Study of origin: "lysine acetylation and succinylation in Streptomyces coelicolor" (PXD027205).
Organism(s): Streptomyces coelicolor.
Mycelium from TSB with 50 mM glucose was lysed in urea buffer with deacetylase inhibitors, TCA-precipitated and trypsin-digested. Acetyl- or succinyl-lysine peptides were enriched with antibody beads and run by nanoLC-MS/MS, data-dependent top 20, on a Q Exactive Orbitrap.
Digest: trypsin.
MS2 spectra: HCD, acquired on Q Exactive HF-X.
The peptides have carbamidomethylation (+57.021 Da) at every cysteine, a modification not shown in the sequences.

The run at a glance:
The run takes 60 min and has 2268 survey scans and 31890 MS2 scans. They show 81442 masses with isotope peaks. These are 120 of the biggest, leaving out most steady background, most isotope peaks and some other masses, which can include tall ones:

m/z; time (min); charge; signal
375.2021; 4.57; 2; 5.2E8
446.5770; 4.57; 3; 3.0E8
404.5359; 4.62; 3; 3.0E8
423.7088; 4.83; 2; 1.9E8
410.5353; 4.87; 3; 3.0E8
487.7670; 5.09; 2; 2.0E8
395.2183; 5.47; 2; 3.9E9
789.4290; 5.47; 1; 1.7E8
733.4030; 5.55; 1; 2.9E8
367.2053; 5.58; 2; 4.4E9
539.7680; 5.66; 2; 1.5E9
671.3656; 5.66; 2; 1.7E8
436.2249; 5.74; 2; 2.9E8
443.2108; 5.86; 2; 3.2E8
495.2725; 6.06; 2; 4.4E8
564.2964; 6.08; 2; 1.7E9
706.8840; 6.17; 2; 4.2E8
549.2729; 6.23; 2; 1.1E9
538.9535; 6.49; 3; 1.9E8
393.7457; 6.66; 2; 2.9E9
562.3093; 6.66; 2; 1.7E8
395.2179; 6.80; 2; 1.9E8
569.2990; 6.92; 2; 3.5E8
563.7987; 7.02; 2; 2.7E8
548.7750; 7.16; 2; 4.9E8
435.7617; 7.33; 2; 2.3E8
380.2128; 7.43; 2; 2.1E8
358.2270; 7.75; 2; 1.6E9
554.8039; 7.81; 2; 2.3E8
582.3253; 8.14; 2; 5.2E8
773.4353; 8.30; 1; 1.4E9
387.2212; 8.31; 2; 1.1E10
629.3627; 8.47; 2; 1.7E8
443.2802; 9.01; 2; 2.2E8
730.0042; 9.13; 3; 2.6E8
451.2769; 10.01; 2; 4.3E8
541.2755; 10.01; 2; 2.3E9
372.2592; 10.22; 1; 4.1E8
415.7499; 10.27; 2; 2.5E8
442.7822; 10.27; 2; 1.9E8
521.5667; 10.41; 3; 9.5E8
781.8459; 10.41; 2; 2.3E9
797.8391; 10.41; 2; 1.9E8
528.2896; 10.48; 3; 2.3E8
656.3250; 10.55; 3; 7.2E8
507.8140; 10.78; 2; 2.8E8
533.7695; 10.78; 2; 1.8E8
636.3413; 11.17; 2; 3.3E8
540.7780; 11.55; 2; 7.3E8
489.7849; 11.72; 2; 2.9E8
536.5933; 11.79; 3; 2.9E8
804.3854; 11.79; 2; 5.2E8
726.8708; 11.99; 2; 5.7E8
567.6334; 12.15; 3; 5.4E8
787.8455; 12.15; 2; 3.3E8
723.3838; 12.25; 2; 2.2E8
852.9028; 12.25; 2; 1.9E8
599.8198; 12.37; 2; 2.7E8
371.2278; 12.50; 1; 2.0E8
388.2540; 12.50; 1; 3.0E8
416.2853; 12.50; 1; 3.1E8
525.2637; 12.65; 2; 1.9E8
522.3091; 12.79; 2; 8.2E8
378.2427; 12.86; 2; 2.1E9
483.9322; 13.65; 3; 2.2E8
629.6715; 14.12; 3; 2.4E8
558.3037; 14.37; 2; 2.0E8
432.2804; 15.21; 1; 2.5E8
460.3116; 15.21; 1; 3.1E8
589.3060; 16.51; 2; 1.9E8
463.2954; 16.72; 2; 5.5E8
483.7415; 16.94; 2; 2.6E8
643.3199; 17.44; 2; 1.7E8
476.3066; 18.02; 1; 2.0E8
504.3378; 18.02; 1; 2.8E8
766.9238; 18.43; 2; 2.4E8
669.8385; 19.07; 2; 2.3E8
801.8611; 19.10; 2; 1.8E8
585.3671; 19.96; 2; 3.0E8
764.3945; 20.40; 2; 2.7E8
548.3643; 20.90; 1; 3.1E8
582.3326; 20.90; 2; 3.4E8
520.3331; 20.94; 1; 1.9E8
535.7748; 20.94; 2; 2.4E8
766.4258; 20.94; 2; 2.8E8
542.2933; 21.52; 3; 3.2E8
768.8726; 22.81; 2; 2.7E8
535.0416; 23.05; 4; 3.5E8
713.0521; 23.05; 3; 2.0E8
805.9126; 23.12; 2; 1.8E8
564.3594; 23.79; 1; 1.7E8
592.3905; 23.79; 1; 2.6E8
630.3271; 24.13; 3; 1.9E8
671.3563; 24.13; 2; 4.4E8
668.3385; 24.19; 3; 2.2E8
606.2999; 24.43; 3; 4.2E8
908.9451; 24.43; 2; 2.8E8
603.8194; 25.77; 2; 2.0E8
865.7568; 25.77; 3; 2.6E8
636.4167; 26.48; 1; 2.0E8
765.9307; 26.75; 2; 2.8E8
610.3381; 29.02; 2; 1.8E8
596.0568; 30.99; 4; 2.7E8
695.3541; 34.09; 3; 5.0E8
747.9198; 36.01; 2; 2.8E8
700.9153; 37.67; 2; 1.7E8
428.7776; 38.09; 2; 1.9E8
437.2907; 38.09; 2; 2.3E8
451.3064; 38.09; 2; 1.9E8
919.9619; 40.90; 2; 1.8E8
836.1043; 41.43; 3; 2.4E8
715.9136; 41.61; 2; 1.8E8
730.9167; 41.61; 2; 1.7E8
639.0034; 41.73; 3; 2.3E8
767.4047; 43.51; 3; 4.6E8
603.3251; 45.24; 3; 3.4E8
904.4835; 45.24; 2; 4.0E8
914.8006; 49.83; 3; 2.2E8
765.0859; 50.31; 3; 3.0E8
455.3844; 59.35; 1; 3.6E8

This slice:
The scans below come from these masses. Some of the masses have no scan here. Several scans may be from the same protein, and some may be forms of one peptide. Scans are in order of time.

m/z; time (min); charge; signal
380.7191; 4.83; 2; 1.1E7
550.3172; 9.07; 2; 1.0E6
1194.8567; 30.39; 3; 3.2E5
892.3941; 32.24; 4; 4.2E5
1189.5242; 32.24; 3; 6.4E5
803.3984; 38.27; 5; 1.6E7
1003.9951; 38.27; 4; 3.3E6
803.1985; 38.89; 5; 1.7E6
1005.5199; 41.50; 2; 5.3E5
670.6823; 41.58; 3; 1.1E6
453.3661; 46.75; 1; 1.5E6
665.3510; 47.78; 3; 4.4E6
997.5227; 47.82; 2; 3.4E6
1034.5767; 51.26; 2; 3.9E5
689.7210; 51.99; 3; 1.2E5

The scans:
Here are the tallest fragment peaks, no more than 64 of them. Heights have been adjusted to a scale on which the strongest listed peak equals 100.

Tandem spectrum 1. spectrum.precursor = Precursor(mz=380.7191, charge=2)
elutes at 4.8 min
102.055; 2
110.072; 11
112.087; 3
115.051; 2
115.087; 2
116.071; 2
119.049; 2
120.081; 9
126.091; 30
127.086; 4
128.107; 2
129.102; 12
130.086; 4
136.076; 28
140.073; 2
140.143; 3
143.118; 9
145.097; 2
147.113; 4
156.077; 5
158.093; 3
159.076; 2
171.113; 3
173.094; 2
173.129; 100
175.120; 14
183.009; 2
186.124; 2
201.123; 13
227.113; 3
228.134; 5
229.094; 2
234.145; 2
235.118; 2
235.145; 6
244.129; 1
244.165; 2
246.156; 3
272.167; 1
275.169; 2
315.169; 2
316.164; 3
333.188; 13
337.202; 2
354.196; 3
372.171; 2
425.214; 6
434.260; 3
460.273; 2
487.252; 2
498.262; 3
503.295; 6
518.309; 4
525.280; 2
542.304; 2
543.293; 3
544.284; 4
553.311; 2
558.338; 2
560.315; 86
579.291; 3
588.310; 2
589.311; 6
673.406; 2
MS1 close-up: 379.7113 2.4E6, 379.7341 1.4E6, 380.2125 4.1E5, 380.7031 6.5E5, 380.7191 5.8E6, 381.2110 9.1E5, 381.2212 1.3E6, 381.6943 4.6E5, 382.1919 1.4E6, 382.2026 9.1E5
What each peak is:
175.120 y1
246.156 y2
333.188 y3
503.295 y4
560.315 y5
673.406 y6
337.202 y6(2+)
201.123 b2
158.093 y1-NH3
316.164 y3-NH3
542.304 y5-H2O
543.293 y5-NH3
498.262 b5-NH3
173.129 a2
159.076 int SA
171.113 int LG
228.134 int GK[Acetyl]
315.169 int GK[Acetyl]S
112.087 imm(R-NH3)
126.091 imm(K(ac)-NH3)
143.118 imm(K(ac))
Peptide call: SLGK[Acetyl]SAR (confident)
Source protein: Sec-independent protein translocase protein TatA (tatA, Q9RJ68)

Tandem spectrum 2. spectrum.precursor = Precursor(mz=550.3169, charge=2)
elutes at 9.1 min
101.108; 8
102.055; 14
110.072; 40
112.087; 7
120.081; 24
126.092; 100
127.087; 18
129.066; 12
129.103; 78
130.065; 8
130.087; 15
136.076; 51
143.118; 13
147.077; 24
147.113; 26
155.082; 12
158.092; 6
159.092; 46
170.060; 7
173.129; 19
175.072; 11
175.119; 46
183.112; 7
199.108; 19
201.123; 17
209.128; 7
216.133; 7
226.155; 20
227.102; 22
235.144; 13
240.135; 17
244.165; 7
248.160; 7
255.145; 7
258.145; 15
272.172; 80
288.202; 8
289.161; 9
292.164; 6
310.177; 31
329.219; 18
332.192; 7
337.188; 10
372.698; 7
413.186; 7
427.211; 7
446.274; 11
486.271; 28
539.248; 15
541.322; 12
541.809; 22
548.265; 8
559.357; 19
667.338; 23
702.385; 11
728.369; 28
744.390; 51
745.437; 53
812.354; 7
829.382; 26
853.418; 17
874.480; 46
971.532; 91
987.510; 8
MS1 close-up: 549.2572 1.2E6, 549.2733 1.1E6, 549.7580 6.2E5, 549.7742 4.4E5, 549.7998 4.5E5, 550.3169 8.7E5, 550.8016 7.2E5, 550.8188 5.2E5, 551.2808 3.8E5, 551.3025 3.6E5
What each peak is:
175.119 y1
446.274 y3
559.357 y4
745.437 y5
874.480 y6
971.532 y7
486.271 y7(2+)
226.155 b2
158.092 y1-NH3
209.128 b2-NH3
337.188 b3-H2O
101.108 a1
541.809 p-NH3(2+)
413.186 int PEW
102.055 imm(E)
112.087 imm(R-NH3)
126.092 imm(K(ac)-NH3)
143.118 imm(K(ac))
159.092 imm(W)
Peptide call: KPEWIK[Acetyl]TR (confident)
Source protein: Lipoyl synthase (lipA, Q9S2P2)

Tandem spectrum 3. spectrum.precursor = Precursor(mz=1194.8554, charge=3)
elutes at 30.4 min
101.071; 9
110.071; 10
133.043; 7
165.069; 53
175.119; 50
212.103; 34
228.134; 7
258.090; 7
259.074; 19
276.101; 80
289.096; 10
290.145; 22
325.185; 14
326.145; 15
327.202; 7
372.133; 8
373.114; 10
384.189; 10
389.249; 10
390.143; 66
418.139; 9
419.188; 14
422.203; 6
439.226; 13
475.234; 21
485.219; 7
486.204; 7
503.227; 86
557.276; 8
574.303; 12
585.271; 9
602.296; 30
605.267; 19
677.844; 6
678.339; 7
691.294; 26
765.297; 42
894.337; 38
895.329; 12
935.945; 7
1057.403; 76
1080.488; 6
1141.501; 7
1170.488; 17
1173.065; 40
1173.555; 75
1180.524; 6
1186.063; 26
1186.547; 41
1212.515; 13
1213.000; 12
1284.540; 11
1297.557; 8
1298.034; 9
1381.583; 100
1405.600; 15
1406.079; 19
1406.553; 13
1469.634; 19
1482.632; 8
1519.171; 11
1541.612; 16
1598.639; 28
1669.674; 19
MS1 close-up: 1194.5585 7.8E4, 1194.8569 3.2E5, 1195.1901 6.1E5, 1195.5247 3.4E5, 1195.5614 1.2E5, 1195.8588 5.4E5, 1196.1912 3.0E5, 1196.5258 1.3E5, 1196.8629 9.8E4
What each peak is:
175.119 y1
290.145 y2
419.188 y3
605.267 y4
765.297 y5
894.337 y6
1057.403 y7
1170.488 y8
1284.540 y9
1381.583 y10
691.294 y10(2+)
1541.612 y11
1598.639 y12
1669.674 y13
276.101 b2
390.143 b3
503.227 b4
602.296 b5
212.103 b2-CH4SO
258.090 b2-H2O
259.074 b2-NH3
326.145 b3-CH4SO
372.133 b3-H2O
373.114 b3-NH3
439.226 b4-CH4SO
485.219 b4-H2O
486.204 b4-NH3
585.271 b5-NH3
475.234 a4
574.303 a5
228.134 int NL
289.096 int CQ
325.185 int PNI
327.202 int NLV
418.139 int CQE
101.071 imm(Q)
110.071 imm(H)
133.043 imm(C(cam))
Peptide call: M[Oxidation]QNLVK[Acetyl]SEGLHTVCQEAGCPNIYECWEDR with an M+1 precursor (possible); or M[Oxidation]QNLVK[Acetyl]SEGLHTVCQ[Deamidated]EAGCPNIYECWEDR (possible)
Source protein: Lipoyl synthase (lipA, Q9S2P2)

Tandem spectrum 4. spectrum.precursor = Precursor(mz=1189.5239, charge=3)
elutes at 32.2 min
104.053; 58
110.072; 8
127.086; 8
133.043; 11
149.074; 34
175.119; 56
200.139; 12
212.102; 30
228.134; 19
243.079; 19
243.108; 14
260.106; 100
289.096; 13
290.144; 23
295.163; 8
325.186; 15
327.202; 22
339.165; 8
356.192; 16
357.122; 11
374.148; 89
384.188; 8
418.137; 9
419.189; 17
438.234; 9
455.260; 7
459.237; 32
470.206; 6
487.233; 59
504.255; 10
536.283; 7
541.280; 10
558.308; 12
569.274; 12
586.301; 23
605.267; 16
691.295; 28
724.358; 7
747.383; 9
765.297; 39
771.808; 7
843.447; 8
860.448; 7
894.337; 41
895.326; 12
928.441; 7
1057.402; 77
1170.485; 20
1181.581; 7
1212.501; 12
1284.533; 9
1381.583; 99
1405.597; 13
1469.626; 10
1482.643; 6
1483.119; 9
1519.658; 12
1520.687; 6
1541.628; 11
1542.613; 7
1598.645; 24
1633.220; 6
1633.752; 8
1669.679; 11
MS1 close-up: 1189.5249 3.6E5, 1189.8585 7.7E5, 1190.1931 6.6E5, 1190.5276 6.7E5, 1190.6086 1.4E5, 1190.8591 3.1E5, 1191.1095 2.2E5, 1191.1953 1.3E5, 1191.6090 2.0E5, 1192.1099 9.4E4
What each peak is:
175.119 y1
290.144 y2
419.189 y3
605.267 y4
765.297 y5
894.337 y6
1057.402 y7
1170.485 y8
1284.533 y9
1381.583 y10
691.295 y10(2+)
1598.645 y12
1669.679 y13
1212.501 y19(2+)
260.106 b2
374.148 b3
487.233 b4
586.301 b5
243.079 b2-NH3
357.122 b3-NH3
470.206 b4-NH3
569.274 b5-NH3
459.237 a4
558.308 a5
200.139 int NL-CO
212.102 int PN
228.134 int NL
243.108 int QN
289.096 int CQ
325.186 int PNI
327.202 int NLV
356.192 int QNL
418.137 int CQE
455.260 int QNLV
104.053 imm(M)
110.072 imm(H)
133.043 imm(C(cam))
Peptide call: MQNLVK[Acetyl]SEGLHTVCQEAGCPNIYECWEDR with an M+1 precursor (confident)
Source protein: Lipoyl synthase (lipA, Q9S2P2)

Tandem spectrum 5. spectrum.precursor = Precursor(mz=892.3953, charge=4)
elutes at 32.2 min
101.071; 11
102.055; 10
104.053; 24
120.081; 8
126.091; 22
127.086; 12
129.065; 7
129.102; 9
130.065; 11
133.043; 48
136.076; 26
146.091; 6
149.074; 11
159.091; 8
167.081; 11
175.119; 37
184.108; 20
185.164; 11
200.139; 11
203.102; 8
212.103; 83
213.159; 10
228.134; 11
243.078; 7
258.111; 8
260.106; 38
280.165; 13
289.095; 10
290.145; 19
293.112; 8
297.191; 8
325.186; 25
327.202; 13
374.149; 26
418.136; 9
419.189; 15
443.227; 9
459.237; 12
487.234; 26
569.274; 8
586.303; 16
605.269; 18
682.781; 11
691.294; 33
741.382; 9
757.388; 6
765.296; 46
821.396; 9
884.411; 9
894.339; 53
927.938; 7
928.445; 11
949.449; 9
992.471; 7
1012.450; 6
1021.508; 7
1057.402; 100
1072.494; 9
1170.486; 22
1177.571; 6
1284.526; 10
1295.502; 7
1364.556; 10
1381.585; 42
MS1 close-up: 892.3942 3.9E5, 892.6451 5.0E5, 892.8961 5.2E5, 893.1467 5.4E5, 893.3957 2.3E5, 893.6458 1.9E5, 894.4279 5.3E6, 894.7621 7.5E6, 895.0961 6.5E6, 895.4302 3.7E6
What each peak is:
175.119 y1
290.145 y2
419.189 y3
605.269 y4
765.296 y5
894.339 y6
1057.402 y7
1170.486 y8
1284.526 y9
1381.585 y10
691.294 y10(2+)
260.106 b2
374.149 b3
487.234 b4
586.303 b5
949.449 b16(2+)
1364.556 y10-NH3
682.781 y10-NH3(2+)
243.078 b2-NH3
569.274 b5-NH3
459.237 a4
129.065 int AG
184.108 int PN-CO
185.164 int LV-CO
200.139 int NL-CO
212.103 int PN
213.159 int LV
228.134 int NL
289.095 int CQ
293.112 int YE
325.186 int PNI
327.202 int NLV
418.136 int CQE
101.071 imm(Q)
102.055 imm(E)
104.053 imm(M)
133.043 imm(C(cam))
136.076 imm(Y)
159.091 imm(W)
Peptide call: MQNLVK[Carbamyl]SEGLHTVCQEAGCPNIYECWEDR (probable)
Source protein: Lipoyl synthase (lipA, Q9S2P2)

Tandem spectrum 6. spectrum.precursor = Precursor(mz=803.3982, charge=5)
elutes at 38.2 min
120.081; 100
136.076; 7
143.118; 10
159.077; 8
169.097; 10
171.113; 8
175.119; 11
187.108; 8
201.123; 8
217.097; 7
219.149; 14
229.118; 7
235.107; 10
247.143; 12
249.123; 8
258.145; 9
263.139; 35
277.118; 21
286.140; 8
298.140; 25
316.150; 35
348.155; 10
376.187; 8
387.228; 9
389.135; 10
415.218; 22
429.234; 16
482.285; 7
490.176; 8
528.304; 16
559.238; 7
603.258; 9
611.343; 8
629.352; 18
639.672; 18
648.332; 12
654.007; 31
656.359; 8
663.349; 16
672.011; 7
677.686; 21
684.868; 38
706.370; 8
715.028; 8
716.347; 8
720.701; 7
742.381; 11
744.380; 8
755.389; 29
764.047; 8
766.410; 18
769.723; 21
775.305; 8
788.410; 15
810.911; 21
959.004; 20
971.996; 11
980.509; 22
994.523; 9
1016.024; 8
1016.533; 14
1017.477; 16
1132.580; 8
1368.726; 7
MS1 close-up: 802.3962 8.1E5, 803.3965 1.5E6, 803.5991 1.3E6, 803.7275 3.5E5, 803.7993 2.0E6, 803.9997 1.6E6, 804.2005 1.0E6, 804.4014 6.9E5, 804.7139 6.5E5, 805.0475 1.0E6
What each peak is: nothing assigned
Peptide call: not identified

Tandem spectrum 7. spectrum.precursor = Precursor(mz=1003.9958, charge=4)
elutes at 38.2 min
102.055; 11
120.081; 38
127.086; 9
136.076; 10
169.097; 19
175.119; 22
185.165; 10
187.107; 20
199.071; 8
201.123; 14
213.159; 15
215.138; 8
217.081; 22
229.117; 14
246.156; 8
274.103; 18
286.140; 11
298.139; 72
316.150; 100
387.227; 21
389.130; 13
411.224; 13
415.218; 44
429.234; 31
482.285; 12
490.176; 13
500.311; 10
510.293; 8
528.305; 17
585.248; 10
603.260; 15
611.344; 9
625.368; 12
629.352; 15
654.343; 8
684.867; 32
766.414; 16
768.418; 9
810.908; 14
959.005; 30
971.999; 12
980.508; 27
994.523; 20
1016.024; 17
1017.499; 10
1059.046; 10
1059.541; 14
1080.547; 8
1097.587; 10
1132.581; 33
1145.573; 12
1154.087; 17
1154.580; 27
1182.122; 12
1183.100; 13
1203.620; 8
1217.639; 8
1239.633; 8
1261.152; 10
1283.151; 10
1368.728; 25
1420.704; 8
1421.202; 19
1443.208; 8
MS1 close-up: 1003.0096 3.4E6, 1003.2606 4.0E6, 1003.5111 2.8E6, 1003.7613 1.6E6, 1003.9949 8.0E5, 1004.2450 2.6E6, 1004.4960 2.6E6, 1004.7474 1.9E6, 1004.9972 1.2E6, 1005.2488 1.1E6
What each peak is: nothing assigned
Peptide call: no confident match

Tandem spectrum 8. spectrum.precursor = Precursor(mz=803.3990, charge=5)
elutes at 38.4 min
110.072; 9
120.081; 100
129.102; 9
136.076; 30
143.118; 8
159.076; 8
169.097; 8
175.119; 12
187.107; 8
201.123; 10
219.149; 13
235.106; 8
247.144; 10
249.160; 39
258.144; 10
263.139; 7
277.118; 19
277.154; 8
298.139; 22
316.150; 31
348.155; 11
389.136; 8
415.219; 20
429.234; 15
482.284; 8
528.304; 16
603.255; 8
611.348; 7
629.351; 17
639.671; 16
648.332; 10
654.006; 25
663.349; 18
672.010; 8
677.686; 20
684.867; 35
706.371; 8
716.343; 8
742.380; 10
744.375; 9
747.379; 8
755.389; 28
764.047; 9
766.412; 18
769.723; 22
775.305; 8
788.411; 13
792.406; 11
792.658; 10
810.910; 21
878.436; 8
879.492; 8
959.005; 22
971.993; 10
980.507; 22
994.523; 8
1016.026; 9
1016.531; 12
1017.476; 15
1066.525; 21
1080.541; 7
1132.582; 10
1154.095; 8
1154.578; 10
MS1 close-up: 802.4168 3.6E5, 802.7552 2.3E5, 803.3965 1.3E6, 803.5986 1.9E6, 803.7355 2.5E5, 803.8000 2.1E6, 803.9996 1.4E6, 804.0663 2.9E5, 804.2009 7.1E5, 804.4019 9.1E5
What each peak is: nothing assigned
Peptide call: not identified

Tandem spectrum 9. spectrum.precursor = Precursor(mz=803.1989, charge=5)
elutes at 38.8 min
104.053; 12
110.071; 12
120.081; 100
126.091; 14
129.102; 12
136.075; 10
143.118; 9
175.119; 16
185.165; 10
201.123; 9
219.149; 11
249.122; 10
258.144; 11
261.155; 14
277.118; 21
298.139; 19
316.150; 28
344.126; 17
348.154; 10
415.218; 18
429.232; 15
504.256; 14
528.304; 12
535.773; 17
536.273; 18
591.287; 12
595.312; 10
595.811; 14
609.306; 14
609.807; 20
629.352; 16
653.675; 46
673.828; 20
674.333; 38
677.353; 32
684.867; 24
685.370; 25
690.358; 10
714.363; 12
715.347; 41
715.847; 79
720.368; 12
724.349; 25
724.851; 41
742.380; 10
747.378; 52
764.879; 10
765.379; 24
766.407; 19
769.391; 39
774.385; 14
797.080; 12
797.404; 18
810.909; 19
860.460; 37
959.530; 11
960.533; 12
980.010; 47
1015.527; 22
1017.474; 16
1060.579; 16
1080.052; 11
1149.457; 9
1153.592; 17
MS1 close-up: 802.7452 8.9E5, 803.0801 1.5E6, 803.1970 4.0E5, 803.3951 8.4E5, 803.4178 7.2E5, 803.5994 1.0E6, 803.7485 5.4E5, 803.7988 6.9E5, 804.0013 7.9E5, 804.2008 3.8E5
What each peak is:
175.119 y1
766.407 y6
684.867 y12(2+)
742.380 y13(2+)
810.909 y14(2+)
980.010 y17(2+)
653.675 y17(3+)
1015.527 y18(2+)
677.353 y18(3+)
1080.052 y19(2+)
720.368 y19(3+)
1153.592 y20(2+)
769.391 y20(3+)
316.150 b3
415.218 b4
528.304 b5
629.352 b6
1017.474 b10
298.139 b3-H2O
258.144 int SAV
348.154 int FEA
429.232 int SEVL
591.287 int PAK[Acetyl]HD
110.071 imm(H)
120.081 imm(F)
126.091 imm(K(ac)-NH3)
143.118 imm(K(ac))
685.370 y12(2+)+i
Peptide call: VSEVLTDSADLGDFSAVFEAPAK[Acetyl]HDGPPTHLHFHVAR (probable)
Source protein: Uncharacterized protein (SCO4687, Q9L0F5)

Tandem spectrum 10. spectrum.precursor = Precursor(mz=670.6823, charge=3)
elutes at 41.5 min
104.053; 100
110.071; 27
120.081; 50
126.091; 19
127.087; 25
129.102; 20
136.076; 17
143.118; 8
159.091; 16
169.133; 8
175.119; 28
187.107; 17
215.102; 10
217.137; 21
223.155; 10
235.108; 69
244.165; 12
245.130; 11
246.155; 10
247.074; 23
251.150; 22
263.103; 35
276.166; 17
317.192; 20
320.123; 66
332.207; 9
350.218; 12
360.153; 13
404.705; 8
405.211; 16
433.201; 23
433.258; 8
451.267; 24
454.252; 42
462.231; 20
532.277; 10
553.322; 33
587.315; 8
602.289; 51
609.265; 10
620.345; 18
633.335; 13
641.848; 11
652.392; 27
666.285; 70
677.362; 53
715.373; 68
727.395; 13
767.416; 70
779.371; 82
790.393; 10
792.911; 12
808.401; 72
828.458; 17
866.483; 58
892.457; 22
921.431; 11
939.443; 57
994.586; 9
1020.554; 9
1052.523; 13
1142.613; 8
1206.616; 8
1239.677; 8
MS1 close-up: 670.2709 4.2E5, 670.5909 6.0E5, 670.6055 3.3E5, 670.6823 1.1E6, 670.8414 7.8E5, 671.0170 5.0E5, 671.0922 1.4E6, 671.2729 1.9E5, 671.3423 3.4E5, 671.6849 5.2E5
What each peak is:
175.119 y1
276.166 y2
405.211 y3
462.231 y4
609.265 y5
666.285 y6
779.371 y7
892.457 y8
1206.616 y11
263.103 b2
320.123 b3
532.277 b5
602.289 y6-CH4SO
715.373 y7-CH4SO
828.458 y8-CH4SO
1142.613 y11-CH4SO
235.108 a2
104.053 imm(M)
120.081 imm(F)
126.091 imm(K(ac)-NH3)
143.118 imm(K(ac))
Peptide call: DFGLVTK[Acetyl]SNLILGM[Oxidation]GETR with an M+1 precursor (probable)
Source protein: Lipoyl synthase (lipA, Q9S2P2)

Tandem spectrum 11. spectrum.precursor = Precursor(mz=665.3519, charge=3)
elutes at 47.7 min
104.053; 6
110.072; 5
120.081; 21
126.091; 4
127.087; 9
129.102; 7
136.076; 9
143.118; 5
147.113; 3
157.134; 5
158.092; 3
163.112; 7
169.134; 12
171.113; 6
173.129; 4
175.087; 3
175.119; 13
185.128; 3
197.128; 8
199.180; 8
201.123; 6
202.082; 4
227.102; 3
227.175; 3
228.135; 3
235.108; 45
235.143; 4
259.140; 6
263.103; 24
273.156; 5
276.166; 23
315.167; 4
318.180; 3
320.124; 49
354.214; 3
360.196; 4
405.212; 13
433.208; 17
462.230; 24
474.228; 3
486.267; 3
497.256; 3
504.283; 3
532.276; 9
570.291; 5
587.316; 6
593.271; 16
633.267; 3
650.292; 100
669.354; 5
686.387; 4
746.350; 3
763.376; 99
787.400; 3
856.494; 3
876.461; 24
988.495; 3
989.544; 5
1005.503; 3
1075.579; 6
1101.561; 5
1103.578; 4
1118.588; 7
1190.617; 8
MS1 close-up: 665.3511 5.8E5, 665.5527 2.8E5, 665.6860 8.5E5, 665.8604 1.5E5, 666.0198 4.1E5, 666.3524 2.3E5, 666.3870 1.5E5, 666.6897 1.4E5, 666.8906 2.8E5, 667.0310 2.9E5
What each peak is:
175.119 y1
276.166 y2
405.212 y3
462.230 y4
593.271 y5
650.292 y6
763.376 y7
876.461 y8
989.544 y9
1103.578 y10
1190.617 y11
263.103 b2
320.124 b3
433.208 b4
532.276 b5
1005.503 b9
1118.588 b10
158.092 y1-NH3
259.140 y2-NH3
633.267 y6-NH3
746.350 y7-NH3
486.267 y9-H2O(2+)
787.400 b7-NH3
1101.561 b10-NH3
235.108 a2
504.283 a5
143.118 int GL-CO
171.113 int GL
173.129 int VT-CO
199.180 int LI-CO
201.123 int VT
202.082 int SN
227.175 int LI
228.135 int NL
273.156 int TK[Carbamyl]
315.167 int SNL
318.180 int FGL
474.228 int TK[Carbamyl]SN
104.053 imm(M)
120.081 imm(F)
Peptide call: DFGLVTK[Carbamyl]SNLILGMGETR (probable)
Source protein: Lipoyl synthase (lipA, Q9S2P2)

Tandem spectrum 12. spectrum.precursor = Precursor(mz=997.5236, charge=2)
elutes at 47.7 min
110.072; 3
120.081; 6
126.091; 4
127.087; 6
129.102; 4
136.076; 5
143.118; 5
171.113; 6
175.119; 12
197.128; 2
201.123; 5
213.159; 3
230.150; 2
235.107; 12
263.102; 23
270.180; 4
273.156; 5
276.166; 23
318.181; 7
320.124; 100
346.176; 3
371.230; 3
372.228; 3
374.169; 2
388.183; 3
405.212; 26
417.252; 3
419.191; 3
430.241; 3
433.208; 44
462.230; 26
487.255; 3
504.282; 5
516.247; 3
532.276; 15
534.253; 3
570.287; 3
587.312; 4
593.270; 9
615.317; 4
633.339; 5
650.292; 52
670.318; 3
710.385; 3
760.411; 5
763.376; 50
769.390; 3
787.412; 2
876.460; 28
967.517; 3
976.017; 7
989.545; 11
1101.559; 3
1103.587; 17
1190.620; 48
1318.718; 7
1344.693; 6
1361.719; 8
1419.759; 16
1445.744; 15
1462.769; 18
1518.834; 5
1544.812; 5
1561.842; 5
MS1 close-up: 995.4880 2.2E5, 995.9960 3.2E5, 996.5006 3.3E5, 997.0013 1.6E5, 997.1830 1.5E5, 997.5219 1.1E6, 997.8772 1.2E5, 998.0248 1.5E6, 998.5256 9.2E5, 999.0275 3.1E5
Same neutral mass as scan 11, in a different charge state and at about the same time. The peaks in common include that scan's y4, y5, y6, y7, y8, y9, y10 and y11.
What each peak is:
175.119 y1
276.166 y2
405.212 y3
462.230 y4
593.270 y5
650.292 y6
763.376 y7
876.460 y8
989.545 y9
1103.587 y10
1190.620 y11
1361.719 y12
1462.769 y13
1561.842 y14
263.102 b2
320.124 b3
433.208 b4
532.276 b5
388.183 y3-NH3
1344.693 y12-NH3
1445.744 y13-NH3
1544.812 y14-NH3
615.317 b6-H2O
1101.559 b10-NH3
235.107 a2
504.282 a5
143.118 int GL-CO
171.113 int GL
201.123 int VT
213.159 int LV
270.180 int GLV
273.156 int TK[Carbamyl]
318.181 int FGL
371.230 int GLVT
417.252 int FGLV
120.081 imm(F)
Peptide call: DFGLVTK[Carbamyl]SNLILGMGETR (probable)
Source protein: Lipoyl synthase (lipA, Q9S2P2)

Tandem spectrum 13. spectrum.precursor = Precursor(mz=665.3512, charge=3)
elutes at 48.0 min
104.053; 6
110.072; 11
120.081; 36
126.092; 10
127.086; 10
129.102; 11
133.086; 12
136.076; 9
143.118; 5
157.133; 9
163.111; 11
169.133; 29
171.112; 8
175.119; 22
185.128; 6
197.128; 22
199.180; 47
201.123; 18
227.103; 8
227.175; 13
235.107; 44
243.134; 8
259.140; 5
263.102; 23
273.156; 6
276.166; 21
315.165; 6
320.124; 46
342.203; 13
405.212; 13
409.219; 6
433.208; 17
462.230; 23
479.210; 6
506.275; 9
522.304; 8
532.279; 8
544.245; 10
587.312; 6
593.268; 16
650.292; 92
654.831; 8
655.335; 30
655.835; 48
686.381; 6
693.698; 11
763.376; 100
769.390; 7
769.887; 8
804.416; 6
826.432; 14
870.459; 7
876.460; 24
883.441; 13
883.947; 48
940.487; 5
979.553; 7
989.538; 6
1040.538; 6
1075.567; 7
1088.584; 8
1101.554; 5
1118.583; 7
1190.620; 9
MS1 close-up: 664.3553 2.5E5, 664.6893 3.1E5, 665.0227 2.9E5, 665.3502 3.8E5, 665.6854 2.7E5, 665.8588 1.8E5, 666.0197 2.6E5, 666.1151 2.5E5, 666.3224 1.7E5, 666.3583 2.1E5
What each peak is:
175.119 y1
276.166 y2
405.212 y3
462.230 y4
593.268 y5
650.292 y6
763.376 y7
876.460 y8
989.538 y9
1190.620 y11
263.102 b2
320.124 b3
433.208 b4
532.279 b5
259.140 y2-NH3
235.107 a2
171.112 int GL
199.180 int LI-CO
201.123 int VT
227.175 int LI
315.165 int SNL
104.053 imm(M)
120.081 imm(F)
126.092 imm(K(ac)-NH3)
143.118 imm(K(ac))
Peptide call: DFGLVTK[Acetyl]SNLILGMGETR with an M+1 precursor (probable)
Source protein: Lipoyl synthase (lipA, Q9S2P2)

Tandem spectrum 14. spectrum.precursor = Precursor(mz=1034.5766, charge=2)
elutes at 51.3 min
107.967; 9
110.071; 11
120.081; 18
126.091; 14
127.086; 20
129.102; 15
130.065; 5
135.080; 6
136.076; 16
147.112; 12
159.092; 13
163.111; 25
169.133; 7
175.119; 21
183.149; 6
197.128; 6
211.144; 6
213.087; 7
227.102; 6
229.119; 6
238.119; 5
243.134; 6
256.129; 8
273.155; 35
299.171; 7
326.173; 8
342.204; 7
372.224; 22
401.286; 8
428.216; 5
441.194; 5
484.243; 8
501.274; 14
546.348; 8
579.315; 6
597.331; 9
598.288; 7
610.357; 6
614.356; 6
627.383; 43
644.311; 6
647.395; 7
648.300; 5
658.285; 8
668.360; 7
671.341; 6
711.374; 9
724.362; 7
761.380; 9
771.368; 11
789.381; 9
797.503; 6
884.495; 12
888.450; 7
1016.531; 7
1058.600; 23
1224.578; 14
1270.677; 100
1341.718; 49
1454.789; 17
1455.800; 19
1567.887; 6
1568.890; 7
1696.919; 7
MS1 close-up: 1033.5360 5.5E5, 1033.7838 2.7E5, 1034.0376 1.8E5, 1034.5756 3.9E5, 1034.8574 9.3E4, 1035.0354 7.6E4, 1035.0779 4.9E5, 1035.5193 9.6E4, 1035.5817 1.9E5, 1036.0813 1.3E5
What each peak is:
175.119 y1
401.286 y3
627.383 y5
1058.600 y9
1270.677 y11
1341.718 y12
1454.789 y13
1567.887 y14
1696.919 y15
273.155 b2
372.224 b3
501.274 b4
614.356 b5
579.315 b10(2+)
610.357 y5-NH3
256.129 b2-NH3
484.243 b4-NH3
597.331 b5-NH3
169.133 int VP-CO
197.128 int VP
213.087 int PD
227.102 int PE
229.119 int VE
243.134 int EL
326.173 int VPE
342.204 int VEL
120.081 imm(F)
1455.800 y13+i
1568.890 y14+i
Peptide call: TK[Carbamyl]VELLAPDFNAVPELLR (probable)
Source protein: Lipoyl synthase (lipA, Q9S2P2)

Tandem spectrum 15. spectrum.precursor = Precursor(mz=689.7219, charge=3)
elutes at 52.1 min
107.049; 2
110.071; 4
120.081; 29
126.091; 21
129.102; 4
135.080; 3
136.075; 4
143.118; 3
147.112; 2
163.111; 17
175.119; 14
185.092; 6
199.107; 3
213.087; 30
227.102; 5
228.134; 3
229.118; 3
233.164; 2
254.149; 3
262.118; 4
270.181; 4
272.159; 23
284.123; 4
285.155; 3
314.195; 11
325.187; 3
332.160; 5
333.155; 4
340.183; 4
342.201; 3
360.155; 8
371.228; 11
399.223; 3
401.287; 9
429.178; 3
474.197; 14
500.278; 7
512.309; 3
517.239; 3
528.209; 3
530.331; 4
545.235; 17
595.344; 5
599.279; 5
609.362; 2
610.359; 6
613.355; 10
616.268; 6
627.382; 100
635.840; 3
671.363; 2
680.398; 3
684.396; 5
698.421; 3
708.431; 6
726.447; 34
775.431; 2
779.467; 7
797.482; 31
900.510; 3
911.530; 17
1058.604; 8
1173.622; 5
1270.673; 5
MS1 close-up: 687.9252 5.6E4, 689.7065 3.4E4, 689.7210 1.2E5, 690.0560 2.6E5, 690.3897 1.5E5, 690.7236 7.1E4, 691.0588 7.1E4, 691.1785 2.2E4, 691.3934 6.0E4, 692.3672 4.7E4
Against scan 14, the neutral mass is about 0.99 Da lighter. Recurring here: scan 14's y1, y3, y5 and y9. Moved by the same mass: that scan's b2 to 272.159, b3 to 371.228, b4 to 500.278, b5 to 613.355.
What each peak is:
175.119 y1
401.287 y3
530.331 y4
627.382 y5
314.195 y5(2+)
911.530 y8
1058.604 y9
1173.622 y10
272.159 b2
371.228 b3
500.278 b4
613.355 b5
726.447 b6
797.482 b7
1270.673 b11
635.840 b11(2+)
671.363 b12(2+)
512.309 y4-H2O
609.362 y5-H2O
610.359 y5-NH3
775.431 y14-H2O(2+)
254.149 b2-H2O
595.344 b5-H2O
708.431 b6-H2O
779.467 b7-H2O
185.092 int PD-CO
199.107 int PE-CO
213.087 int PD
227.102 int PE
229.118 int VE
262.118 int FN
270.181 int K[Acetyl]V
284.123 int APD
285.155 int NAV
333.155 int FNA
342.201 int VEL
360.155 int PDF
399.223 int K[Acetyl]VE
474.197 int PDFN
545.235 int PDFNA
120.081 imm(F)
126.091 imm(K(ac)-NH3)
143.118 imm(K(ac))
Peptide call: TK[Acetyl]VELLAPDFNAVPELLR (confident)
Source protein: Lipoyl synthase (lipA, Q9S2P2)

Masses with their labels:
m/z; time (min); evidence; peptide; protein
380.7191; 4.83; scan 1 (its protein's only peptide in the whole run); SLGK[Acetyl]SAR; tatA (rests on one peptide)
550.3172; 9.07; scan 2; KPEWIK[Acetyl]TR; lipA
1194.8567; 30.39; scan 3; M[Oxidation]QNLVK[Acetyl]SEGLHTVCQEAGCPNIYECWEDR with an M+1 precursor (uncertain); lipA
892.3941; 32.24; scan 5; MQNLVK[Carbamyl]SEGLHTVCQEAGCPNIYECWEDR; lipA
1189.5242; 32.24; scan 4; MQNLVK[Acetyl]SEGLHTVCQEAGCPNIYECWEDR with an M+1 precursor; lipA
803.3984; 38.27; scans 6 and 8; unknown; -
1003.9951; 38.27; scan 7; unknown; -
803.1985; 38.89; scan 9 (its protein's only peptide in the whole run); VSEVLTDSADLGDFSAVFEAPAK[Acetyl]HDGPPTHLHFHVAR; Uncharacterized protein (Q9L0F5) (rests on one peptide)
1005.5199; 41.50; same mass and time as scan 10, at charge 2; DFGLVTK[Acetyl]SNLILGM[Oxidation]GETR with an M+1 precursor; lipA
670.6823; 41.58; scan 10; DFGLVTK[Acetyl]SNLILGM[Oxidation]GETR with an M+1 precursor; lipA
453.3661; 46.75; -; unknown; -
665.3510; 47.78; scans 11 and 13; DFGLVTK[Acetyl]SNLILGMGETR with an M+1 precursor; lipA
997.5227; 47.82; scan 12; DFGLVTK[Carbamyl]SNLILGMGETR; lipA
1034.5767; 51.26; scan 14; TK[Carbamyl]VELLAPDFNAVPELLR; lipA
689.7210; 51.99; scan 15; TK[Acetyl]VELLAPDFNAVPELLR; lipA

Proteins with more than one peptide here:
- Scans 2, 3, 4, 5, 10, 11, 12, 13, 14 and 15: 4 peptides of Lipoyl synthase (lipA, Q9S2P2). These scans cover residues 26-33, 43-71, 156-173 and 215-232 of its 317 residues.